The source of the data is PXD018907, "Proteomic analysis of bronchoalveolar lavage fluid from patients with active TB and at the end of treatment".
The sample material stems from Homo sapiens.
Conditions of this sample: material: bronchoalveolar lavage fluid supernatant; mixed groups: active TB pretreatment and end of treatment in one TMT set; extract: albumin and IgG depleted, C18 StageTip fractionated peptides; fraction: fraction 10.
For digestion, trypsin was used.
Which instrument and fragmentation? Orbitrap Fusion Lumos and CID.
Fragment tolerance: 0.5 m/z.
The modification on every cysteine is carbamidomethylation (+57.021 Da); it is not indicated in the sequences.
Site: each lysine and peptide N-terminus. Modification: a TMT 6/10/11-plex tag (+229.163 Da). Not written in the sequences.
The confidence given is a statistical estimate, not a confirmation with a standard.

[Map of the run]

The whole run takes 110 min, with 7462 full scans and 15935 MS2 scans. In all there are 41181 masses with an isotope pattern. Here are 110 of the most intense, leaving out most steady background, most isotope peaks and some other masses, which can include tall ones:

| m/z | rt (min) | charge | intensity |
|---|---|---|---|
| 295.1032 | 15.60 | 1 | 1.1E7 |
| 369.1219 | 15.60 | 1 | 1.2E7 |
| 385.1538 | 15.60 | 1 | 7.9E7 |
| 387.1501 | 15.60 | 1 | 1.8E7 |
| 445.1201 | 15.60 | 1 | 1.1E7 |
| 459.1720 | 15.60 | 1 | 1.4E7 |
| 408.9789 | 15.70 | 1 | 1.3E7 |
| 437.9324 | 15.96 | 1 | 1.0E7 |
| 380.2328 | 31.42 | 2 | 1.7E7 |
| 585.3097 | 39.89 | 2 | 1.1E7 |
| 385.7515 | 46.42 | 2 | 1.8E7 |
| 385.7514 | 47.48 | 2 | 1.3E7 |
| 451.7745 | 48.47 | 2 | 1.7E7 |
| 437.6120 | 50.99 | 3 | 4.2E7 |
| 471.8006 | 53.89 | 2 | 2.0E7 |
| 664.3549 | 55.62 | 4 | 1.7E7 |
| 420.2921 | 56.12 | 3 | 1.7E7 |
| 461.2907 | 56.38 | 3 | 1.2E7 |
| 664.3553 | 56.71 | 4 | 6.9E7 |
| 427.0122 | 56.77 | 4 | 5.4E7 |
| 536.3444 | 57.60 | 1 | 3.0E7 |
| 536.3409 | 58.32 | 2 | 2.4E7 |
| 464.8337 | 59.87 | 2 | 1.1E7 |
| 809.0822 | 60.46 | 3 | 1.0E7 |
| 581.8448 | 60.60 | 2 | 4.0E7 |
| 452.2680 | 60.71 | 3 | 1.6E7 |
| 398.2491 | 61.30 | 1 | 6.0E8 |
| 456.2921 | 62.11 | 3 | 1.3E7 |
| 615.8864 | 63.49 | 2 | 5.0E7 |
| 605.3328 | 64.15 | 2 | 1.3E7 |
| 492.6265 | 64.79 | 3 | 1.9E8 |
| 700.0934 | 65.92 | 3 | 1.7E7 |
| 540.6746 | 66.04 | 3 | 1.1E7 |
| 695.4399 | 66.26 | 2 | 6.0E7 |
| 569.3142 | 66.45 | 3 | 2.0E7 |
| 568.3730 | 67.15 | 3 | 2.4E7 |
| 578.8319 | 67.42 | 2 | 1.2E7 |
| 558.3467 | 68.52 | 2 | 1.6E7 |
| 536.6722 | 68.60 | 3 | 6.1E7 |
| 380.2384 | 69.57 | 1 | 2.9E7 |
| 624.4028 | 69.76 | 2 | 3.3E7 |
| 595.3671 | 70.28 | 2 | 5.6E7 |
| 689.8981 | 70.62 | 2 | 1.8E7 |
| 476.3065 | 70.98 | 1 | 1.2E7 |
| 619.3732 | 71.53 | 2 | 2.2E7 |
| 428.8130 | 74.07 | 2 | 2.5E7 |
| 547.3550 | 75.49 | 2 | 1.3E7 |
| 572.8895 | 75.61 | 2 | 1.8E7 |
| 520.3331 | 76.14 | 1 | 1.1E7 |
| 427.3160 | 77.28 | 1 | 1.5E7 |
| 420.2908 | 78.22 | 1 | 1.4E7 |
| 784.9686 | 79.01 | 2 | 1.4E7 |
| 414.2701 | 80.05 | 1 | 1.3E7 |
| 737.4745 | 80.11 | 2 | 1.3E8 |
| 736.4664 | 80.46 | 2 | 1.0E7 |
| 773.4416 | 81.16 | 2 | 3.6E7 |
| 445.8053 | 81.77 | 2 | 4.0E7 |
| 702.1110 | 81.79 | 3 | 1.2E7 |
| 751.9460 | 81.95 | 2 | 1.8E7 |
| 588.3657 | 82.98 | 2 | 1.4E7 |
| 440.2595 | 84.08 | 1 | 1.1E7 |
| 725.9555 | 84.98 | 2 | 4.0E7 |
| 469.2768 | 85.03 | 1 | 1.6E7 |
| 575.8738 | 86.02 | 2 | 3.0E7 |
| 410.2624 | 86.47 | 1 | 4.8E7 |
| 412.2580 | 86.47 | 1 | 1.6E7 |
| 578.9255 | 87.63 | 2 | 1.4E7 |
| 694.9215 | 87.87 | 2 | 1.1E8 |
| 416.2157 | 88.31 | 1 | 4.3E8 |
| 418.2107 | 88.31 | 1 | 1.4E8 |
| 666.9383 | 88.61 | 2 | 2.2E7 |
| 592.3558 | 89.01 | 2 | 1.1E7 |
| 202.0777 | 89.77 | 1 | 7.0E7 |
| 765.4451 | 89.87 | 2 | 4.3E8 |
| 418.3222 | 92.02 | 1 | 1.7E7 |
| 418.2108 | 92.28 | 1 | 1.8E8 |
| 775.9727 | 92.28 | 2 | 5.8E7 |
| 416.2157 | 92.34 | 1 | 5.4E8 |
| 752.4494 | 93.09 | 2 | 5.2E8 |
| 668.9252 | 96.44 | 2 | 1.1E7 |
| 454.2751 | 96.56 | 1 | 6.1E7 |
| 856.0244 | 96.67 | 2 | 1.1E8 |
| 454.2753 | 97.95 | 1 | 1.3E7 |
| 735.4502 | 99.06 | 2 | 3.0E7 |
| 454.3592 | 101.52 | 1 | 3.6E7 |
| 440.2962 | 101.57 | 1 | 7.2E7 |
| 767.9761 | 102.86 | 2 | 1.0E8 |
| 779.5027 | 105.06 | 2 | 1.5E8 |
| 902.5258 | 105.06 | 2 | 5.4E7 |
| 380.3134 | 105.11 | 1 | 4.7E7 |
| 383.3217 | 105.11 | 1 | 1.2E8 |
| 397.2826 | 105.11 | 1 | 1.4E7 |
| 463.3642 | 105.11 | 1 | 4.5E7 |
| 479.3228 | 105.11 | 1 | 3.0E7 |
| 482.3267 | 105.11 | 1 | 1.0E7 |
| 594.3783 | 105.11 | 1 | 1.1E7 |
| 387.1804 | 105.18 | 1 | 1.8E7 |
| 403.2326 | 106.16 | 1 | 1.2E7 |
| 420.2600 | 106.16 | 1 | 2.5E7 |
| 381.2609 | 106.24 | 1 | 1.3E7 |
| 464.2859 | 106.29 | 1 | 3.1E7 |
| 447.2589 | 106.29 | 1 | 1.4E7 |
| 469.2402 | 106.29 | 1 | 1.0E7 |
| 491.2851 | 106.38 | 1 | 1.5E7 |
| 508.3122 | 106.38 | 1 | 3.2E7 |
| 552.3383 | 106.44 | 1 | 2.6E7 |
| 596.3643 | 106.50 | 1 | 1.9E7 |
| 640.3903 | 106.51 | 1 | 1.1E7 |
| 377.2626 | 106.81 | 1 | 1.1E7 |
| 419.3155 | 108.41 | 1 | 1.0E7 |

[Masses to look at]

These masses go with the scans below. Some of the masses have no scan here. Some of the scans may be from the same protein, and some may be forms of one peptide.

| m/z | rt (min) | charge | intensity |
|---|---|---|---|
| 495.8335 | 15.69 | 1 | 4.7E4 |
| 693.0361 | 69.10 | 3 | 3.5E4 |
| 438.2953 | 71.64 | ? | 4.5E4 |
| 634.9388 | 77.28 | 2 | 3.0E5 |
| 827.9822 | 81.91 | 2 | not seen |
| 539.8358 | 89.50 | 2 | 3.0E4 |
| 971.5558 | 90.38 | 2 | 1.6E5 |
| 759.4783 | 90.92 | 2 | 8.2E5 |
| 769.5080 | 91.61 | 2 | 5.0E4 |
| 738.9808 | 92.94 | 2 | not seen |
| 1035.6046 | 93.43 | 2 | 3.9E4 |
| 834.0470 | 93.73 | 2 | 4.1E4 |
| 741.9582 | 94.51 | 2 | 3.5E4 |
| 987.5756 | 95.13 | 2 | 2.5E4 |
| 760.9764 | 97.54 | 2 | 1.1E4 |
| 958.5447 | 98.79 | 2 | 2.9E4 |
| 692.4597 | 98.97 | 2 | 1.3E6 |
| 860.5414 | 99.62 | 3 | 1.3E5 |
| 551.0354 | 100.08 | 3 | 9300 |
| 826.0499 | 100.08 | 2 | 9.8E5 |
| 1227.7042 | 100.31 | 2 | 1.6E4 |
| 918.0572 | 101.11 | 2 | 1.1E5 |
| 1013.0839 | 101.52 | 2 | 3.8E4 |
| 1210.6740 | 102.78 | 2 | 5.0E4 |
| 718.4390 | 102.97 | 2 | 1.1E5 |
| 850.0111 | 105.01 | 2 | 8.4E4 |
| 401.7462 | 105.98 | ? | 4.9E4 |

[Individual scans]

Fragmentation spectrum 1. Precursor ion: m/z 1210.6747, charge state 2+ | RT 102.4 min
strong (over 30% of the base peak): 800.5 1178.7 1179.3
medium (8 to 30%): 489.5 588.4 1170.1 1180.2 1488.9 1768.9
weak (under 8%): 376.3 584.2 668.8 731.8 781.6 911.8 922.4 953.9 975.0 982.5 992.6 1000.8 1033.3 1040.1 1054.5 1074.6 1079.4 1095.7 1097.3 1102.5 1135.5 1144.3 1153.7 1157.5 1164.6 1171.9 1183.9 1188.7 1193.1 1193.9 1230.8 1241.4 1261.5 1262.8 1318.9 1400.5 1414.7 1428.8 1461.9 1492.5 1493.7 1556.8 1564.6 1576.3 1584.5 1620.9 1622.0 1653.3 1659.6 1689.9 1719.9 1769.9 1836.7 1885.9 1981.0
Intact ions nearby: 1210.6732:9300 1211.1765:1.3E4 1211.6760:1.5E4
Peptide call: IQLM(+15.99)NSGIGWFQPDVLK - firm, 99%
Source protein: BPI fold-containing family B member 1 (BPIFB1, Q8TDL5)
Annotation:
ion	m/z
y(1)	376.3
y(2)	489.5
y(3)	588.4
y(5)	800.5
a(8)	1074.6
b(8)	1102.5
y(9)	1318.9
y(11)	1488.9
b(12)	1620.9
b(12) isotope	1622.0

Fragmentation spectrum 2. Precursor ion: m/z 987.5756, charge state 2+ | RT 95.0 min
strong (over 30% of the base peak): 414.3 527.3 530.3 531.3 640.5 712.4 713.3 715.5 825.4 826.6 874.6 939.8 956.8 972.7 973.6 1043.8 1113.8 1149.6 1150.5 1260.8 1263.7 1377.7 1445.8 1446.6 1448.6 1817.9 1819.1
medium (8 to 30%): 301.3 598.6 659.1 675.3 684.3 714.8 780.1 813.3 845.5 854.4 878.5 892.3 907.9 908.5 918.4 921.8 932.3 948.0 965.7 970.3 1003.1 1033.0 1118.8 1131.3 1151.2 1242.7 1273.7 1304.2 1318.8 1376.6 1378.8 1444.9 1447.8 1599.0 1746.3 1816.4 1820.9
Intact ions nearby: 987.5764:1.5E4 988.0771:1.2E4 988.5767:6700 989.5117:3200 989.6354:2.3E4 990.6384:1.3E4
Peptide call: ALLANLFASEGQPGK - firm, 99%
Source protein: Ester hydrolase C11orf54 (C11orf54, Q9H0W9)
Annotation:
ion	m/z
b(1)	301.3
b(2)	414.3
b(3)	527.3
y(3)	530.3
b(5)	712.4
b(5) isotope	713.3
y(5)	715.5
b(6)	825.4
b(7)	972.7
b(8)	1043.8
y(9)	1149.6
b(10)-17	1242.7
y(11)	1376.6
b(12)	1444.9
y(12)	1447.8
b(14)	1599.0

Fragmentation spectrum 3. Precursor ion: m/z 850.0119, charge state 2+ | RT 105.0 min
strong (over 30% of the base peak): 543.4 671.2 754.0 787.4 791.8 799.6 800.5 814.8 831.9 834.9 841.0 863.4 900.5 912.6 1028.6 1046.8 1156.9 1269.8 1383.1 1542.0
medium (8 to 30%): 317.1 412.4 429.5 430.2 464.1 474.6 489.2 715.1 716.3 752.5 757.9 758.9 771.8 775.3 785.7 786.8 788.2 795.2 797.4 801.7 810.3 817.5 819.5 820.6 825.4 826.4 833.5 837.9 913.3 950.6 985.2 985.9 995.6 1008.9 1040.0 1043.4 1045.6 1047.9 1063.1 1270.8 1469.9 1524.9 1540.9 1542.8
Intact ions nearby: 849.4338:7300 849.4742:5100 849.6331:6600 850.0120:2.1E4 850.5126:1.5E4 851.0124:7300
Peptide call: SILQQLPLLSAMR - firm, 99%
Source protein: BPI fold-containing family B member 1 (BPIFB1, Q8TDL5)
Annotation:
ion	m/z
b(1)	317.1
b(2)-18	412.4
b(2)	430.2
y(4)	464.1
b(3)	543.4
b(4)	671.2
y(7)	787.4
b(5)	799.6
b(5) isotope	800.5
precursor-18^2+	841.0
y(8)	900.5
b(6)	912.6
y(9)	1028.6
y(10)	1156.9
y(11)	1269.8
y(11) isotope	1270.8
y(12)	1383.1
b(12)	1524.9

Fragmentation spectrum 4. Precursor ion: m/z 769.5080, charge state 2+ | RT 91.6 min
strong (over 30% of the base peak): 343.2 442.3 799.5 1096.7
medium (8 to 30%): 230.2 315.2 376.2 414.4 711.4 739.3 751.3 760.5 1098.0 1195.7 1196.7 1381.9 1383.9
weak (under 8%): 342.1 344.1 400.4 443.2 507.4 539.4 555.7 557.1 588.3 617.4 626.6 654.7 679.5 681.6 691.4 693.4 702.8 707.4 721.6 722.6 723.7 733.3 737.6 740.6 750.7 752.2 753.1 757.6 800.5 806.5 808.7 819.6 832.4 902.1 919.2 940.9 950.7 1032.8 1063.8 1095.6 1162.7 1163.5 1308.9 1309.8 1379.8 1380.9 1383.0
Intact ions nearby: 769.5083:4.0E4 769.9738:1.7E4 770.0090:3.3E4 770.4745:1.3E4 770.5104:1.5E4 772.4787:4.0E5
Peptide call: LVPSLPNLVK - firm, 99%
Source protein: BPI fold-containing family B member 1 (BPIFB1, Q8TDL5)
Annotation:
ion	m/z
a(1)	315.2
b(1)	343.2
y(1)	376.2
y(5)^2+	400.4
a(2)	414.4
b(2)	442.3
b(2) isotope	443.2
b(3)	539.4
y(3)	588.3
a(5)	711.4
b(5)-18	721.6
b(5)	739.3
precursor-18^2+	760.5
y(5)	799.5
y(5) isotope	800.5
b(7)	950.7
b(8)	1063.8
y(8)	1096.7
b(9)	1162.7
y(9)	1195.7
y(9) isotope	1196.7

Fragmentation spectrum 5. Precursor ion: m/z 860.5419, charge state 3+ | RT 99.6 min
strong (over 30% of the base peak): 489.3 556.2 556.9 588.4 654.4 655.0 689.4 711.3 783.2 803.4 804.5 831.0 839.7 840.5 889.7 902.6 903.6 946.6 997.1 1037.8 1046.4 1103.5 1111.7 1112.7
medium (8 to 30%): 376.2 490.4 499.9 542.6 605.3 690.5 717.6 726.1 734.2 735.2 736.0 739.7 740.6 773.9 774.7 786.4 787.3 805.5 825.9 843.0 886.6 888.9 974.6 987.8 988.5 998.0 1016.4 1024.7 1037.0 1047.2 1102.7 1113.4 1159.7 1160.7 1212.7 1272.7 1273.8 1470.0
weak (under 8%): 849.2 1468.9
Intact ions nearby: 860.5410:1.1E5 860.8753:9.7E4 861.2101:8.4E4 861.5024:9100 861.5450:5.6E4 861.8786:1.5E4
Peptide call: EKPAGGIPVLGSLVNTVLK - firm, 99%
Source protein: BPI fold-containing family B member 1 (BPIFB1, Q8TDL5)
Annotation:
ion	m/z
y(1)	376.2
y(2)	489.3
y(2) isotope	490.4
b(6)^2+	499.9
y(3)	588.4
b(8)^2+	605.3
b(9)^2+	654.4
y(4)	689.4
y(4) isotope	690.5
b(10)^2+	711.3
y(12)-18^2+	726.1
y(12)^2+	735.2
b(11)^2+	739.7
b(12)-18^2+	773.9
b(12)^2+	783.2
y(5)-17	786.4
y(5)	803.4
y(5) isotope	804.5
b(13)^2+	839.7
b(14)^2+	888.9
y(6)	902.6
y(6) isotope	903.6
b(16)-18^2+	987.8
b(16)^2+	997.1
b(17)^2+	1046.4
y(8) or b(18)^2+	1102.7
b(7)	1111.7
b(7) isotope	1112.7
y(9)	1159.7
y(10)	1272.7
y(12)	1468.9

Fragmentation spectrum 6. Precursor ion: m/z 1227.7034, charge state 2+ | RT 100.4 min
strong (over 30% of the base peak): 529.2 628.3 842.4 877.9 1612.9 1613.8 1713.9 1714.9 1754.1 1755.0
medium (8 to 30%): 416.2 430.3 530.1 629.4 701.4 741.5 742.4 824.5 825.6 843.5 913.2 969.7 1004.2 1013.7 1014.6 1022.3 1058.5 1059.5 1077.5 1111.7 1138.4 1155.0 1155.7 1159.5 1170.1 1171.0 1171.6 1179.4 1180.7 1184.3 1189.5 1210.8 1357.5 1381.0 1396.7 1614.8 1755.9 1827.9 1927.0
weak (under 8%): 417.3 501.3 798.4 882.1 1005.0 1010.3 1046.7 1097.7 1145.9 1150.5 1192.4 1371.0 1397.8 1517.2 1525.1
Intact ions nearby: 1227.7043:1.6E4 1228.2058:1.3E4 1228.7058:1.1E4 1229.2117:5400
Peptide call: DALVLTPASLWKPSSPVSQ - firm, 99%
Source protein: BPI fold-containing family B member 1 (BPIFB1, Q8TDL5)
Annotation:
ion	m/z
b(2)	416.2
y(4)	430.3
a(3)	501.3
b(3)	529.2
b(4)	628.3
b(4) isotope	629.4
y(7)	701.4
b(5)	741.5
b(6)-18	824.5
b(6)	842.4
b(6) isotope	843.5
b(12)^2+	877.9
b(14)^2+	969.7
y(18)-18^2+	1046.7
y(8)	1058.5
y(8) isotope	1059.5
b(9)	1097.7
b(10)	1210.8
b(11)	1396.7
b(11) isotope	1397.8
y(13)	1612.9
y(14)	1713.9
y(14) isotope	1714.9
b(12)	1754.1

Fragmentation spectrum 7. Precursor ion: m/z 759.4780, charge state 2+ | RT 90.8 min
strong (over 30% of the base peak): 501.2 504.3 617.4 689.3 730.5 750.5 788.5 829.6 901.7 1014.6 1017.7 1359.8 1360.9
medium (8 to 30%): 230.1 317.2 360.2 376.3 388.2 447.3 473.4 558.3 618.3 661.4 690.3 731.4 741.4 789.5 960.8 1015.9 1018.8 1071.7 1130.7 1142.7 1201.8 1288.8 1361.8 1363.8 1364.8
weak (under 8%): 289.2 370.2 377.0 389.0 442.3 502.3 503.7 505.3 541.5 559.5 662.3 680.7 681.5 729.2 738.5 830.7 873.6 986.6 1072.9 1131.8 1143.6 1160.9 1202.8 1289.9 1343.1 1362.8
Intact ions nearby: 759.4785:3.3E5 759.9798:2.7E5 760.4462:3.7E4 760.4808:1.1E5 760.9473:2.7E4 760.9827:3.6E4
Peptide call: SALGMVLLGAK - firm, 99%
Source protein: Serpin B3 (SERPINB3, P29508) (or a close relative)
Annotation:
ion	m/z
a(1)	289.2
b(1)	317.2
a(2)	360.2
b(2)-18	370.2
y(1)	376.3
b(2)	388.2
b(2) isotope	389.0
y(2)	447.3
a(3)	473.4
b(3)	501.2
b(3) isotope	502.3
y(3)	504.3
y(3) isotope	505.3
b(4)	558.3
b(4) isotope	559.5
y(4)	617.4
y(4) isotope	618.3
a(5)	661.4
b(5)	689.3
b(5) isotope	690.3
y(5)	730.5
y(5) isotope	731.4
precursor-18^2+	750.5
b(6)	788.5
b(6) isotope	789.5
y(6)	829.6
y(6) isotope	830.7
a(7)	873.6
b(7)	901.7
a(8)	986.6
b(8)	1014.6
y(8)	1017.7
y(8) isotope	1018.8
b(9)	1071.7
b(9) isotope	1072.9
y(9)	1130.7
y(9) isotope	1131.8
b(10)	1142.7
b(10) isotope	1143.6
y(10)	1201.8
y(10) isotope	1202.8

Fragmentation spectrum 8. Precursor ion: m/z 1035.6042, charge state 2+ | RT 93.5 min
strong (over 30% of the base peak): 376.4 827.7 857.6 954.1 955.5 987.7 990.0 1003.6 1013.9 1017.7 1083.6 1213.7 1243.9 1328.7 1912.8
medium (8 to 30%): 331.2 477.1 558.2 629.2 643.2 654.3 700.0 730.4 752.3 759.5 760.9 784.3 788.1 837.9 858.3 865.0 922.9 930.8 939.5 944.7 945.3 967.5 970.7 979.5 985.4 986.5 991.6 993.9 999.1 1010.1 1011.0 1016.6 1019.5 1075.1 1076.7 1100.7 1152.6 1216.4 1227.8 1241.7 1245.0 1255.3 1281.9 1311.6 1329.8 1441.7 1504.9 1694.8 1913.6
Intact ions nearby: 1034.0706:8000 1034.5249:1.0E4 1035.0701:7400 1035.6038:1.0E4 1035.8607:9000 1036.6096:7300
Peptide call: TVGAALDILCPSGPIK - firm, 99%
Source protein: Beta-galactosidase (GLB1, P16278)
Annotation:
ion	m/z
b(1)	331.2
y(1)	376.4
b(4)	558.2
y(5)	730.4
y(6)	827.7
b(7)	857.6
b(8)	970.7
y(7)	987.7
b(9)	1083.6
y(8)	1100.7
y(9)	1213.7
b(10)	1243.9
b(10) isotope	1245.0
y(10)	1328.7
y(10) isotope	1329.8
y(11)	1441.7

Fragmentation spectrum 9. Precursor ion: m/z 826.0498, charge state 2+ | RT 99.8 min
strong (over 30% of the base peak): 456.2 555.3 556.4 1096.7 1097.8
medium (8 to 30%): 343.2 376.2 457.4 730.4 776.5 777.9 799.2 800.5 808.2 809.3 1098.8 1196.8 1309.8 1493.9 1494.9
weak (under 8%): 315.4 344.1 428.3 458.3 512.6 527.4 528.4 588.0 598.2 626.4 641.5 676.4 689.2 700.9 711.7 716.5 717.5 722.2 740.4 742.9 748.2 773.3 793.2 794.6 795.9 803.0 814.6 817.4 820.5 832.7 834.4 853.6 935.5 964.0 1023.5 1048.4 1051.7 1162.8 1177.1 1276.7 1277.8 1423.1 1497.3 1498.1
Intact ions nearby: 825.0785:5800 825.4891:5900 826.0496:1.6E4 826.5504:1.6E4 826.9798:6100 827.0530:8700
Compared with scan 4, this peptide measures about 113.08 Da heavier. Shared peaks include that scan's b(1), y(1) and y(8). Moved by the same mass: that scan's b(2) to 555.3 (b(3) here).
Peptide call: LLVPSLPNLVK - firm, 98%
Source protein: BPI fold-containing family B member 1 (BPIFB1, Q8TDL5)
Annotation:
ion	m/z
b(1)	343.2
y(1)	376.2
a(2)	428.3
b(2)	456.2
b(2) isotope	457.4
a(3)	527.4
b(3)	555.3
b(6)-18	834.4
y(8)	1096.7

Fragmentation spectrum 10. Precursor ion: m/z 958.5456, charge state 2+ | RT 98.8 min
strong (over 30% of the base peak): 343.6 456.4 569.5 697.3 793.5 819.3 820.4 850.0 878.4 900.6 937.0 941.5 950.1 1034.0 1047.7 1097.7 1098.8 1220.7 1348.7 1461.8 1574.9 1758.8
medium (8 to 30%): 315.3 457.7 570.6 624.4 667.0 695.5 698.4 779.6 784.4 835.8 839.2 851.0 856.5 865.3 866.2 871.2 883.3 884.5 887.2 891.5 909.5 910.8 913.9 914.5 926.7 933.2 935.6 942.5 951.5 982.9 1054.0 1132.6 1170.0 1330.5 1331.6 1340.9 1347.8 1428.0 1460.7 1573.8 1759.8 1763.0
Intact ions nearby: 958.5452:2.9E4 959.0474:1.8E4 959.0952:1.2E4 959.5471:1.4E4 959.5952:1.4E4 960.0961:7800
Peptide call: LLLQSVVDANMNTLR - firm, 99%
Source protein: Beta-mannosidase (MANBA, O00462)
Annotation:
ion	m/z
a(1)	315.3
b(2)	456.4
b(3)	569.5
b(4)	697.3
b(4) isotope	698.4
b(5)	784.4
y(7)	819.3
b(7)	982.9
b(8)	1097.7
y(10)	1132.6
y(12)	1347.8
y(13)	1460.7
y(14)	1573.8

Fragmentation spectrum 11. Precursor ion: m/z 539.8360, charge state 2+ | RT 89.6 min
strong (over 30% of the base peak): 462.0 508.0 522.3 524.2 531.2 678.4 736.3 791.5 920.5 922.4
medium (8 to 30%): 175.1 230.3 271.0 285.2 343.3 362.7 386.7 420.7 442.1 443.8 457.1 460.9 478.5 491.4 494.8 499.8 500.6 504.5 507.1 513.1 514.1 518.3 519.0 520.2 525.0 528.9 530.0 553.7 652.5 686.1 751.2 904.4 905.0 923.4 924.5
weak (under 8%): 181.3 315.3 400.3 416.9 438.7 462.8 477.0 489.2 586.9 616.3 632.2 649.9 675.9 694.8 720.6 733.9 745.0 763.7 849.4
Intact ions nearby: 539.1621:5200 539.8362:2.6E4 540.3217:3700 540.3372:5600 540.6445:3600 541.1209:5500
Peptide call: no peptide assigned

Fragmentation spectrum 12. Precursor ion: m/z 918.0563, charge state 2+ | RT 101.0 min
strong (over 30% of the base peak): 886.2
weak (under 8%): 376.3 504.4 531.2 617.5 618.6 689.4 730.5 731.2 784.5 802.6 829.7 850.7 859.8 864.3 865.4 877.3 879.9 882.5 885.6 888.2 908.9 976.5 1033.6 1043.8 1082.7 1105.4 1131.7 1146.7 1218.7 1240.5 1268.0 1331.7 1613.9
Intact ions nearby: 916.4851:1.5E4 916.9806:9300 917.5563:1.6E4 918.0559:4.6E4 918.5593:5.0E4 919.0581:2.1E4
Compared with scan 7, this peptide measures about 317.16 Da heavier. Recurring here: scan 7's y(1), y(3) and y(4).
Peptide call: SITSALGM(+15.99)VLLGAK - firm, 99%
Source protein: Serpin B3 (SERPINB3, P29508) (or a close relative)
Annotation:
ion	m/z
y(1)	376.3
y(3)	504.4
y(4)	617.5
b(5)	689.4
b(6)	802.6

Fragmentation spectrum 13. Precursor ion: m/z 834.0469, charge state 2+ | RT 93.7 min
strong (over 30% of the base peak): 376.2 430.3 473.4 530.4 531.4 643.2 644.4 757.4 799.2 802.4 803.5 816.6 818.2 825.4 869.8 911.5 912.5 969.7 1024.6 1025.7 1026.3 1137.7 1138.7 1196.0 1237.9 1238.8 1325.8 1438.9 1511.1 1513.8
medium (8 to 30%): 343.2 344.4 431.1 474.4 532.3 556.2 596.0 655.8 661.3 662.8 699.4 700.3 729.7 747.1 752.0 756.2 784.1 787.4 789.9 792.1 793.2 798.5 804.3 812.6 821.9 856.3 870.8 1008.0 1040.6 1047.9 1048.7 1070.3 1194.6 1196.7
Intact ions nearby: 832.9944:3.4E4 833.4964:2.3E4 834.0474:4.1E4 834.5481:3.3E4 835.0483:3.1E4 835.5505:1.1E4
Peptide call: LSPTAVLILGPK - firm, 99%
Source protein: BPI fold-containing family B member 1 (BPIFB1, Q8TDL5)
Annotation:
ion	m/z
b(1)	343.2
y(1)	376.2
b(2)	430.3
y(2)	473.4
y(2) isotope	474.4
y(3)	530.4
y(11)^2+	662.8
b(5)	699.4
b(6)	798.5
b(7)	911.5
b(8)	1024.6
b(8) isotope	1025.7
b(9)	1137.7
y(10)	1237.9

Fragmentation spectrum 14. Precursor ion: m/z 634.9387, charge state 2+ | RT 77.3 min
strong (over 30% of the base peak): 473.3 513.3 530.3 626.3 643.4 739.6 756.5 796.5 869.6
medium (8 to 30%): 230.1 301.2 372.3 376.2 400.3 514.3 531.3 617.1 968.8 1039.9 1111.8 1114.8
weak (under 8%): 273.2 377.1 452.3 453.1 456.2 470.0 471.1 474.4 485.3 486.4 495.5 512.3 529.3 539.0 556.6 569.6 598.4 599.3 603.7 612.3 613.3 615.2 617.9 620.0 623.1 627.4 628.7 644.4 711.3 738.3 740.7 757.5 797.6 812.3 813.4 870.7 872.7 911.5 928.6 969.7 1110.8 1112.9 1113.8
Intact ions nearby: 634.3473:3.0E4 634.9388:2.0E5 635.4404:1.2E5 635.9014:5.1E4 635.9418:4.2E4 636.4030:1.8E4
Relative to scan 13, the neutral mass is about 398.22 Da lighter. Recurring here: scan 13's y(1), y(2) and y(3). Moved by the same mass: scan 13's b(5) to 301.2 (b(1) here), b(6) to 400.3 (b(2) here), b(7) to 513.3 (b(3) here), b(9) to 739.6 (b(5) here).
Peptide call: AVLILGPK - firm, 99%
Source protein: BPI fold-containing family B member 1 (BPIFB1, Q8TDL5)
Annotation:
ion	m/z
a(1)	273.2
b(1)	301.2
a(2)	372.3
y(1)	376.2
y(1) isotope	377.1
b(2)	400.3
y(2)-17	456.2
y(2)	473.3
y(2) isotope	474.4
y(3)-18	512.3
b(3)	513.3
b(3) isotope	514.3
y(3)	530.3
y(3) isotope	531.3
precursor-18^2+	626.3
y(4)	643.4
y(4) isotope	644.4
b(5)	739.6
b(5) isotope	740.7
y(5)	756.5
y(5) isotope	757.5
b(6)	796.5
b(6) isotope	797.6
y(6)	869.6
y(6) isotope	870.7
y(7)	968.8
y(7) isotope	969.7

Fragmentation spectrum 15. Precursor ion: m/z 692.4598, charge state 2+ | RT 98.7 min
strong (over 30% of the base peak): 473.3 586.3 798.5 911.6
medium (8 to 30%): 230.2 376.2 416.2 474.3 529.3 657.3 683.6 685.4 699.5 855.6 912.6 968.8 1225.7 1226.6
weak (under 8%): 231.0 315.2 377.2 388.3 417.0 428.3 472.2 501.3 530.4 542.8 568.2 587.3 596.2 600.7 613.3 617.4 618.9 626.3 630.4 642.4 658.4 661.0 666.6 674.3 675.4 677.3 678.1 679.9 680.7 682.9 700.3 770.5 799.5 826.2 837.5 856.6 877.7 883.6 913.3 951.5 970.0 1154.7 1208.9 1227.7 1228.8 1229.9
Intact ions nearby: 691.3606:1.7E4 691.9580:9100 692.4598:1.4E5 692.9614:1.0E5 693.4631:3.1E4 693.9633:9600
Peptide call: WLGVLLPK - firm, 99%
Source protein: Beta-galactosidase (GLB1, P16278)
Annotation:
ion	m/z
y(1)	376.2
y(1) isotope	377.2
a(1)	388.3
b(1)	416.2
y(2)	473.3
y(2) isotope	474.3
a(2)	501.3
b(2)	529.3
b(2) isotope	530.4
b(3)-18	568.2
b(3) or y(3)	586.3
a(4)	657.3
precursor-18^2+	683.6
b(4)	685.4
y(4)	699.5
y(4) isotope	700.3
y(5) or b(5)	798.5
y(6)	855.6
y(6) isotope	856.6
b(6)	911.6
b(6) isotope	912.6
y(7)	968.8

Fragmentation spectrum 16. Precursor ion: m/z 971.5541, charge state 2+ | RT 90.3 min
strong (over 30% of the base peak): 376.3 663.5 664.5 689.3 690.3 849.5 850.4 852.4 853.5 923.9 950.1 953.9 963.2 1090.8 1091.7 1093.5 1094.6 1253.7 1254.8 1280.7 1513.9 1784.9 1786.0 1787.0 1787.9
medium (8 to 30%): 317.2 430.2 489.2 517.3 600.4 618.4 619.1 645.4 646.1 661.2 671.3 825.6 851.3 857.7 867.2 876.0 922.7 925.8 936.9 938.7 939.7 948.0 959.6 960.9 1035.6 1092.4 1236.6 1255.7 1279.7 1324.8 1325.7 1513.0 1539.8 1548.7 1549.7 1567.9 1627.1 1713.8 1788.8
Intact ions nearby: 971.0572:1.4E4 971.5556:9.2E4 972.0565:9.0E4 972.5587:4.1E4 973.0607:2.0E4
Peptide call: SISTAYLQWSSLK - firm, 99%
Source protein: Immunoglobulin heavy variable 5-10-1 (IGHV5-10-1, A0A0J9YXX1) (or a close relative)
Annotation:
ion	m/z
b(1)	317.2
y(1)	376.3
b(2)	430.2
y(2) or a(3)	489.2
b(3)	517.3
b(4)-18	600.4
b(4)	618.4
y(4)-18	645.4
y(4)	663.5
y(4) isotope	664.5
b(5)-18	671.3
b(5)	689.3
y(5)	849.5
b(6)	852.4
y(6)-18	959.6
y(7)	1090.8
y(7) isotope	1091.7
b(8)	1093.5
b(8) isotope	1094.6
y(8)-17	1236.6
y(8)	1253.7
b(9)	1279.7
y(9)	1324.8
y(9) isotope	1325.7
y(11)	1513.0
b(12)-18	1548.7
b(12)-18 isotope	1549.7

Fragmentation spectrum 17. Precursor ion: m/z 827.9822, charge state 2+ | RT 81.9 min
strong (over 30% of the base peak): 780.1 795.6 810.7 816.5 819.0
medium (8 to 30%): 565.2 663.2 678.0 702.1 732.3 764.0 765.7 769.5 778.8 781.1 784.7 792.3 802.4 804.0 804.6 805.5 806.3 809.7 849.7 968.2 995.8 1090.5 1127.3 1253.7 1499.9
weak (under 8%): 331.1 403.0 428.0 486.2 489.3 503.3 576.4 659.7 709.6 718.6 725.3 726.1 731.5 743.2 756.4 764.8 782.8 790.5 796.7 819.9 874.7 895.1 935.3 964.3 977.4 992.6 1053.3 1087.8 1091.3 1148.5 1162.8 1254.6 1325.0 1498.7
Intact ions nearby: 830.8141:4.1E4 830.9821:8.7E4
Compared with scan 16, the neutral mass is about 287.14 Da lighter. Shared peaks include that scan's y(4), y(5), y(7) and y(8). Shifted by that mass: that scan's b(4) to 331.1 (b(1) here), b(6) to 565.2 (b(3) here), b(8) to 806.3 (b(5) here), b(9) to 992.6 (b(6) here).
Peptide call: TAYLQWSSLK - firm, 99%
Source protein: Immunoglobulin heavy variable 5-10-1 (IGHV5-10-1, A0A0J9YXX1) (or a close relative)
Annotation:
ion	m/z
b(1)	331.1
y(2)	489.3
b(3)	565.2
y(3)	576.4
y(4)	663.2
b(5)	806.3
precursor-18^2+	819.0
y(5)	849.7
y(6)	977.4
b(6)	992.6
y(7)	1090.5
b(8)-18	1148.5
y(8)	1253.7
y(8) isotope	1254.6

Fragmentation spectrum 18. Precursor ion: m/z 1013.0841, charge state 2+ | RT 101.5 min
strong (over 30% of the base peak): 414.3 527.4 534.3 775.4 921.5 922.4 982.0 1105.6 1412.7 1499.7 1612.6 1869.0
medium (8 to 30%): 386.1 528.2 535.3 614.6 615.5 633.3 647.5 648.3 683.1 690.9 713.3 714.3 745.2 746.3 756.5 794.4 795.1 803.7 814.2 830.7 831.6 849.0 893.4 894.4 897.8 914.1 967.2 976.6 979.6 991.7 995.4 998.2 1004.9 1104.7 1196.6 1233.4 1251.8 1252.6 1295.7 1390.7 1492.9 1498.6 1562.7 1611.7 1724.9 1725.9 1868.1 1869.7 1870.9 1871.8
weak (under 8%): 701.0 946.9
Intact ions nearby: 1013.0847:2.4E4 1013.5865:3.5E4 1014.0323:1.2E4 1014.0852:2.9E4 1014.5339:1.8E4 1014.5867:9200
Peptide call: AIISCFPNVFIASK - firm, 99%
Source protein: Beta-1,3-galactosyl-O-glycosyl-glycoprotein beta-1,6-N-acetylglucosaminyltransferase 3 (GCNT3, O95395)
Annotation:
ion	m/z
a(2)	386.1
b(2)	414.3
b(3)	527.4
b(3) isotope	528.2
y(3)	534.3
y(3) isotope	535.3
b(4)	614.6
b(4) isotope	615.5
y(4)	647.5
a(5)	746.3
b(5)-18	756.5
y(5)	794.4
y(6) or a(6)	893.4
b(6)	921.5
y(8)	1104.7
y(9)	1251.8
y(11)	1498.6
b(12)	1562.7
y(12)	1611.7
y(13)	1724.9

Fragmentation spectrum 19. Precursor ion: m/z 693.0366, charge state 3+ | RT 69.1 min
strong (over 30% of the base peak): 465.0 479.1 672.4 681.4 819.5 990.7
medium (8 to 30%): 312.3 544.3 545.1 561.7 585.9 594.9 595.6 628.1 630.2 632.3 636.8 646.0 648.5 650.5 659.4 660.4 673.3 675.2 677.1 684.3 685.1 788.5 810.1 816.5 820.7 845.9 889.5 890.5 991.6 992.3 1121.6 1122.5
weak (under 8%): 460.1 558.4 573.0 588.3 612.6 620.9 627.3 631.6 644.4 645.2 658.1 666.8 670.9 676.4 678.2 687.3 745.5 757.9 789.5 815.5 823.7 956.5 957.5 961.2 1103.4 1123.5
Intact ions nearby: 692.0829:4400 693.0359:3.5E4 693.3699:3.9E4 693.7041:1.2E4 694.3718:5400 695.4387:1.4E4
Peptide call: TIVEFHMTTEAQATIR - firm, 99%
Source protein: BPI fold-containing family B member 1 (BPIFB1, Q8TDL5)
Annotation:
ion	m/z
b(6)^2+	479.1
b(7)^2+	544.3
y(10)^2+	561.7
b(8)-18^2+	585.9
y(5)	588.3
b(8)^2+	594.9
y(11)-18^2+	620.9
y(11)^2+	630.2
a(4)	644.4
y(6)	659.4
b(4)	672.4
b(4) isotope	673.3
b(11)^2+	745.5
y(7)	788.5
y(7) isotope	789.5
b(5)	819.5
b(5) isotope	820.7
y(8)	889.5
b(6)	956.5
y(9)	990.7
y(9) isotope	991.6
y(10)	1121.6
y(10) isotope	1122.5

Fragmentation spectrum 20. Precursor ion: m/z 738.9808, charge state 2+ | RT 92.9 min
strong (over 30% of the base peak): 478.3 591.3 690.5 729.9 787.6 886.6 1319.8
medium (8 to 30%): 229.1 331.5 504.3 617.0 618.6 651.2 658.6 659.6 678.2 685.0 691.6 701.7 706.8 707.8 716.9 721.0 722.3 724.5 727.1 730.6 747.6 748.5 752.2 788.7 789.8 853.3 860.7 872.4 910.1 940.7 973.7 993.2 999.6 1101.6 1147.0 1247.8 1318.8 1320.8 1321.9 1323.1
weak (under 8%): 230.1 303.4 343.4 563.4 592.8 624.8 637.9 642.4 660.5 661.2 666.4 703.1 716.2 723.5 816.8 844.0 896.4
Peptide call: TFLVGLIQK - firm, 99%
Source protein: Calpain-2 catalytic subunit (CAPN2, P17655)
Annotation:
ion	m/z
a(1)	303.4
b(1)	331.5
b(2)	478.3
y(2)	504.3
a(3)	563.4
b(3)	591.3
b(4)	690.5
b(4) isotope	691.6
precursor-18^2+	729.9
b(5)	747.6
b(5) isotope	748.5
y(5)	787.6
y(5) isotope	788.7
b(6)	860.7
y(6)	886.6
b(7)	973.7
y(7)	999.6
b(8)	1101.6
y(8)	1147.0

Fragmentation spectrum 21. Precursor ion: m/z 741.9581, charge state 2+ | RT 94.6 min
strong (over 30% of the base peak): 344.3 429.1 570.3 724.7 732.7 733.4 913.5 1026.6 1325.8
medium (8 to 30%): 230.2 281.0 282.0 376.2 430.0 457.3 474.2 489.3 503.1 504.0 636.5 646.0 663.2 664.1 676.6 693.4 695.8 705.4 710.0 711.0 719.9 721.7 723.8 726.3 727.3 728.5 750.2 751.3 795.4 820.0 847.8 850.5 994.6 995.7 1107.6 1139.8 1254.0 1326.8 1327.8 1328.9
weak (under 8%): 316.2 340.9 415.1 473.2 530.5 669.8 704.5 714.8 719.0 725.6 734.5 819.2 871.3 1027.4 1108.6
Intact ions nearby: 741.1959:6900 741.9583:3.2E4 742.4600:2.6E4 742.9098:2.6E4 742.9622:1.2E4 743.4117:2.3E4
Peptide call: NILYNFLK - firm, 99%
Source protein: Beta-1,3-galactosyl-O-glycosyl-glycoprotein beta-1,6-N-acetylglucosaminyltransferase 3 (GCNT3, O95395)
Annotation:
ion	m/z
a(1)	316.2
b(1)	344.3
y(1)	376.2
a(2)	429.1
b(2)	457.3
y(2)	489.3
b(3)	570.3
y(3)	636.5
precursor-18^2+	732.7
y(5)	913.5
b(6)	994.6
b(6) isotope	995.7
y(6)	1026.6
b(7)	1107.6
b(7) isotope	1108.6
y(7)	1139.8

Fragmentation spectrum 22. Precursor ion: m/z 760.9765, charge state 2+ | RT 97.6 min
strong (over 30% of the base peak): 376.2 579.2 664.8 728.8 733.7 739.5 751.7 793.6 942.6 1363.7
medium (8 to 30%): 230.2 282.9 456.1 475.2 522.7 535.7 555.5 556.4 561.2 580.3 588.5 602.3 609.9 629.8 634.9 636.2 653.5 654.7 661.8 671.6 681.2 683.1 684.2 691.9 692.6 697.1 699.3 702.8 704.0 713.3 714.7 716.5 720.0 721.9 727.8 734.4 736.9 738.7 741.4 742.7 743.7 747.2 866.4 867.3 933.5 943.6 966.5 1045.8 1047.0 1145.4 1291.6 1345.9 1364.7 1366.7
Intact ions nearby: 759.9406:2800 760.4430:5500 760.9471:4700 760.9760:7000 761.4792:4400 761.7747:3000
Peptide call: YADLLQLVK - firm, 99%
Source protein: BPI fold-containing family B member 1 (BPIFB1, Q8TDL5)
Annotation:
ion	m/z
y(1)	376.2
y(2)	475.2
b(3)-18	561.2
b(3)	579.2
b(3) isotope	580.3
y(3)	588.5
y(4)	716.5
precursor-18^2+	751.7
b(6)	933.5
y(6)	942.6
y(6) isotope	943.6

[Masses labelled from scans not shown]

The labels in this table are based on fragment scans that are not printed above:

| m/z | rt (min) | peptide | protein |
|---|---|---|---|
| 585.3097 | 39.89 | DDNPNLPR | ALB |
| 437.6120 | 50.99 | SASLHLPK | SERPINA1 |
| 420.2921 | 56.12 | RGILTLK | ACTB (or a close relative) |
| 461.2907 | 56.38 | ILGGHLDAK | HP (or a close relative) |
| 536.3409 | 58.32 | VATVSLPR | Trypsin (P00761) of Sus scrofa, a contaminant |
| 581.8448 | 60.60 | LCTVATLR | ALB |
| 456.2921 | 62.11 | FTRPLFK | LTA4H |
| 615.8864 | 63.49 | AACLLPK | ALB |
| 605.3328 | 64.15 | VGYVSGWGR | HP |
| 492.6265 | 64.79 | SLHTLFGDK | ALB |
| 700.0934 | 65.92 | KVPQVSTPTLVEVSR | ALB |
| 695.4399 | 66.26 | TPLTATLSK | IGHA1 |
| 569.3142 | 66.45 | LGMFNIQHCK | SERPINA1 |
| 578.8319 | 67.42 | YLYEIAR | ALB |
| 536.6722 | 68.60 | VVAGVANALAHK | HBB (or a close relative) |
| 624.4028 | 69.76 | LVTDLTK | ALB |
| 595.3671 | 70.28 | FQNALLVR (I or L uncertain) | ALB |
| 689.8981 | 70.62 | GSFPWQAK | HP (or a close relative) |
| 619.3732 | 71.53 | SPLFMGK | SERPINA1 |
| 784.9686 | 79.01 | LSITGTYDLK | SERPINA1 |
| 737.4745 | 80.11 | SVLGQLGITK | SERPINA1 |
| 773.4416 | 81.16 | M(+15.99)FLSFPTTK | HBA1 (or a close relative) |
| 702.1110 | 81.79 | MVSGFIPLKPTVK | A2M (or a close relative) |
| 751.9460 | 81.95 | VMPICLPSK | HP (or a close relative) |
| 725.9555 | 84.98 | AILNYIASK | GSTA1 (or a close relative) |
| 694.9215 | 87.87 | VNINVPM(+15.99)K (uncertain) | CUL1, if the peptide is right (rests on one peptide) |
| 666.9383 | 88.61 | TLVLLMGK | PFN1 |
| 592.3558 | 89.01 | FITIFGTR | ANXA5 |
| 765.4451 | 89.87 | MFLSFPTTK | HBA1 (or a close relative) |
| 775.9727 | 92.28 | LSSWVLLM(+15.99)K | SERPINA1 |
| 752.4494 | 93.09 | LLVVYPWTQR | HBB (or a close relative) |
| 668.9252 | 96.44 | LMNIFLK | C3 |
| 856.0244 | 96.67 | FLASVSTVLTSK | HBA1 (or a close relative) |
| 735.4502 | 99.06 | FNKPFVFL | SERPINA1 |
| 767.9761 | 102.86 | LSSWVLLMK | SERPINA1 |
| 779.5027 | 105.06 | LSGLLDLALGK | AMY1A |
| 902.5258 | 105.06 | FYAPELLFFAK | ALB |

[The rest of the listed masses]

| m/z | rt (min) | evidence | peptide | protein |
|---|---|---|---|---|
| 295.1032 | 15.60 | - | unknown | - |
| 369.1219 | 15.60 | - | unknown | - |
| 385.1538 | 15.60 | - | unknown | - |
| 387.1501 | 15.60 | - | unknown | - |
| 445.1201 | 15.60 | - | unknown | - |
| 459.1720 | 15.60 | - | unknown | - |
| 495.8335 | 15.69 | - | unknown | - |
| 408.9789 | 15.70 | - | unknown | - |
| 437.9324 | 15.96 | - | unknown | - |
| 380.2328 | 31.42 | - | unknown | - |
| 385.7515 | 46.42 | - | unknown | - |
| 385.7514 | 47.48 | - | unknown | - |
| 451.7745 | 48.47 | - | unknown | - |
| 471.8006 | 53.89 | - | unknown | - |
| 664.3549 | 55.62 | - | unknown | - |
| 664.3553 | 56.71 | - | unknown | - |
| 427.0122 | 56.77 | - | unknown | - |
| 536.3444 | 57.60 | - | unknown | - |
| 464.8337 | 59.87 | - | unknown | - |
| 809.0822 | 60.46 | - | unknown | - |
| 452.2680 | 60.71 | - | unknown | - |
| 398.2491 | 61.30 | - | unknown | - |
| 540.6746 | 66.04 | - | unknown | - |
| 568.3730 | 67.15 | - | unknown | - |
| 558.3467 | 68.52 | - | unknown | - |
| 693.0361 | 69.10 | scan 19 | TIVEFHMTTEAQATIR | BPIFB1 |
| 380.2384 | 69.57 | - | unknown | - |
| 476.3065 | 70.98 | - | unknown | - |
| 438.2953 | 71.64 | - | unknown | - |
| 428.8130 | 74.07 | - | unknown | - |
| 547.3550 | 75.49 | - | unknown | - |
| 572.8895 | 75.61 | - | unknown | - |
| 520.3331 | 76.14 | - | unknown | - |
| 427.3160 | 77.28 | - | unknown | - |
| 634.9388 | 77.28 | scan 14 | AVLILGPK | BPIFB1 |
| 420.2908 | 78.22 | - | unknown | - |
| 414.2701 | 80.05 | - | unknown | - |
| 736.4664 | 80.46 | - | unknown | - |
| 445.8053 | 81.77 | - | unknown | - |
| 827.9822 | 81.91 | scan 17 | TAYLQWSSLK | IGHV5-10-1 (or a close relative) |
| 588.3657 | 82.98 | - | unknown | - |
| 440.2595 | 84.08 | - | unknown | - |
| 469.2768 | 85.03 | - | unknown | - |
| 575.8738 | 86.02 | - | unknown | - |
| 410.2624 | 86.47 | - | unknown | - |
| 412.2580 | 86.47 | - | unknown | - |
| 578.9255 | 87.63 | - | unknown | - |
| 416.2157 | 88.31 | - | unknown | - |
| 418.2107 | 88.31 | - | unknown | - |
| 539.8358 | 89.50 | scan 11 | unknown | - |
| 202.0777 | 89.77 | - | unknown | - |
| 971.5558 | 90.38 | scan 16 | SISTAYLQWSSLK | IGHV5-10-1 (or a close relative) |
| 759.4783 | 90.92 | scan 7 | SALGMVLLGAK | SERPINB3 (or a close relative) |
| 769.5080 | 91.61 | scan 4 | LVPSLPNLVK | BPIFB1 |
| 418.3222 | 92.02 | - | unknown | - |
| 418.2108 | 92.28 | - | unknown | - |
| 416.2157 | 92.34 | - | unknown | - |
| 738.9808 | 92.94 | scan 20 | TFLVGLIQK | CAPN2 |
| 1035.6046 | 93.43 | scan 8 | TVGAALDILCPSGPIK | GLB1 |
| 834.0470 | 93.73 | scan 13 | LSPTAVLILGPK | BPIFB1 |
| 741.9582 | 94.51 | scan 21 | NILYNFLK | GCNT3 |
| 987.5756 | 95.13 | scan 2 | ALLANLFASEGQPGK | C11orf54 |
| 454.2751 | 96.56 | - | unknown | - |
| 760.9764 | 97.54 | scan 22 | YADLLQLVK | BPIFB1 |
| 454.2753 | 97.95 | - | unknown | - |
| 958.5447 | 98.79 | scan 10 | LLLQSVVDANMNTLR | MANBA |
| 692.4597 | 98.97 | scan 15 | WLGVLLPK | GLB1 |
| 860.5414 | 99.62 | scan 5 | EKPAGGIPVLGSLVNTVLK | BPIFB1 |
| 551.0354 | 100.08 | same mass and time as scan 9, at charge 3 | LLVPSLPNLVK | BPIFB1 |
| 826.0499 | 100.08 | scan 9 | LLVPSLPNLVK | BPIFB1 |
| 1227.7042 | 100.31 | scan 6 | DALVLTPASLWKPSSPVSQ | BPIFB1 |
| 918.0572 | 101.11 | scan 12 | SITSALGM(+15.99)VLLGAK | SERPINB3 (or a close relative) |
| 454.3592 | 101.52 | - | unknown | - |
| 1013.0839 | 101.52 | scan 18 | AIISCFPNVFIASK | GCNT3 |
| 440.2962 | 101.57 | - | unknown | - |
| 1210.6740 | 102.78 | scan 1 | IQLM(+15.99)NSGIGWFQPDVLK | BPIFB1 |
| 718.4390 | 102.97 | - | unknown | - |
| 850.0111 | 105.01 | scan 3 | SILQQLPLLSAMR | BPIFB1 |
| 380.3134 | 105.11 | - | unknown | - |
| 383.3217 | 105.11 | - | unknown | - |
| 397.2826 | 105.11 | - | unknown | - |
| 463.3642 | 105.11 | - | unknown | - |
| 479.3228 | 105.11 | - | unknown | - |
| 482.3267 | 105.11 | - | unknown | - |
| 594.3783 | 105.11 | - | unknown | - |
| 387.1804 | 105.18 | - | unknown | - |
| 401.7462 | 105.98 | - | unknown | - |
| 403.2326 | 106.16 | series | probably an ethoxylated polymer, one of a series 44.026 Da apart in neutral mass | - |
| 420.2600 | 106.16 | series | probably an ethoxylated polymer, one of a series 44.026 Da apart in neutral mass | - |
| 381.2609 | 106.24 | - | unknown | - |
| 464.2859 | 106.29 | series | probably an ethoxylated polymer, one of a series 44.026 Da apart in neutral mass | - |
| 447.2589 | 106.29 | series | probably an ethoxylated polymer, one of a series 44.026 Da apart in neutral mass | - |
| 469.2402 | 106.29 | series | probably an ethoxylated polymer, one of a series 44.026 Da apart in neutral mass | - |
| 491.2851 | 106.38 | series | probably an ethoxylated polymer, one of a series 44.026 Da apart in neutral mass | - |
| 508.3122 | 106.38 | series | probably an ethoxylated polymer, one of a series 44.026 Da apart in neutral mass | - |
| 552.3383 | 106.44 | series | probably an ethoxylated polymer, one of a series 44.026 Da apart in neutral mass | - |
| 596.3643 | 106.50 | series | probably an ethoxylated polymer, one of a series 44.026 Da apart in neutral mass | - |
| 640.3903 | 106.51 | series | probably an ethoxylated polymer, one of a series 44.026 Da apart in neutral mass | - |
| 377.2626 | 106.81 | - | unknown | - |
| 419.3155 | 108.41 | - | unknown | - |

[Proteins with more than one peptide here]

- Scans 1, 3, 4, 5, 6, 9, 13, 14, 19 and 22: 10 peptides of BPI fold-containing family B member 1 (BPIFB1, Q8TDL5). These scans cover residues 23-34, 51-82, 127-142, 187-197, 212-220, 407-423 and 466-484 of its 484 residues.
- Scans 7 and 12: 2 peptides of Serpin B3 (SERPINB3, P29508). These scans cover residues 33-46 of its 390 residues. Each could also come from a close relative.
- Scans 8 and 15: 2 peptides of Beta-galactosidase (GLB1, P16278). These scans cover residues 161-168 and 384-399 of its 677 residues.
- Scans 16 and 17: 2 peptides of Immunoglobulin heavy variable 5-10-1 (IGHV5-10-1, A0A0J9YXX1). These scans cover residues 94-106 of its 117 residues. Each could also come from a close relative.
- Scans 18 and 21: 2 peptides of Beta-1,3-galactosyl-O-glycosyl-glycoprotein beta-1,6-N-acetylglucosaminyltransferase 3 (GCNT3, O95395). These scans cover residues 54-61 and 178-191 of its 438 residues.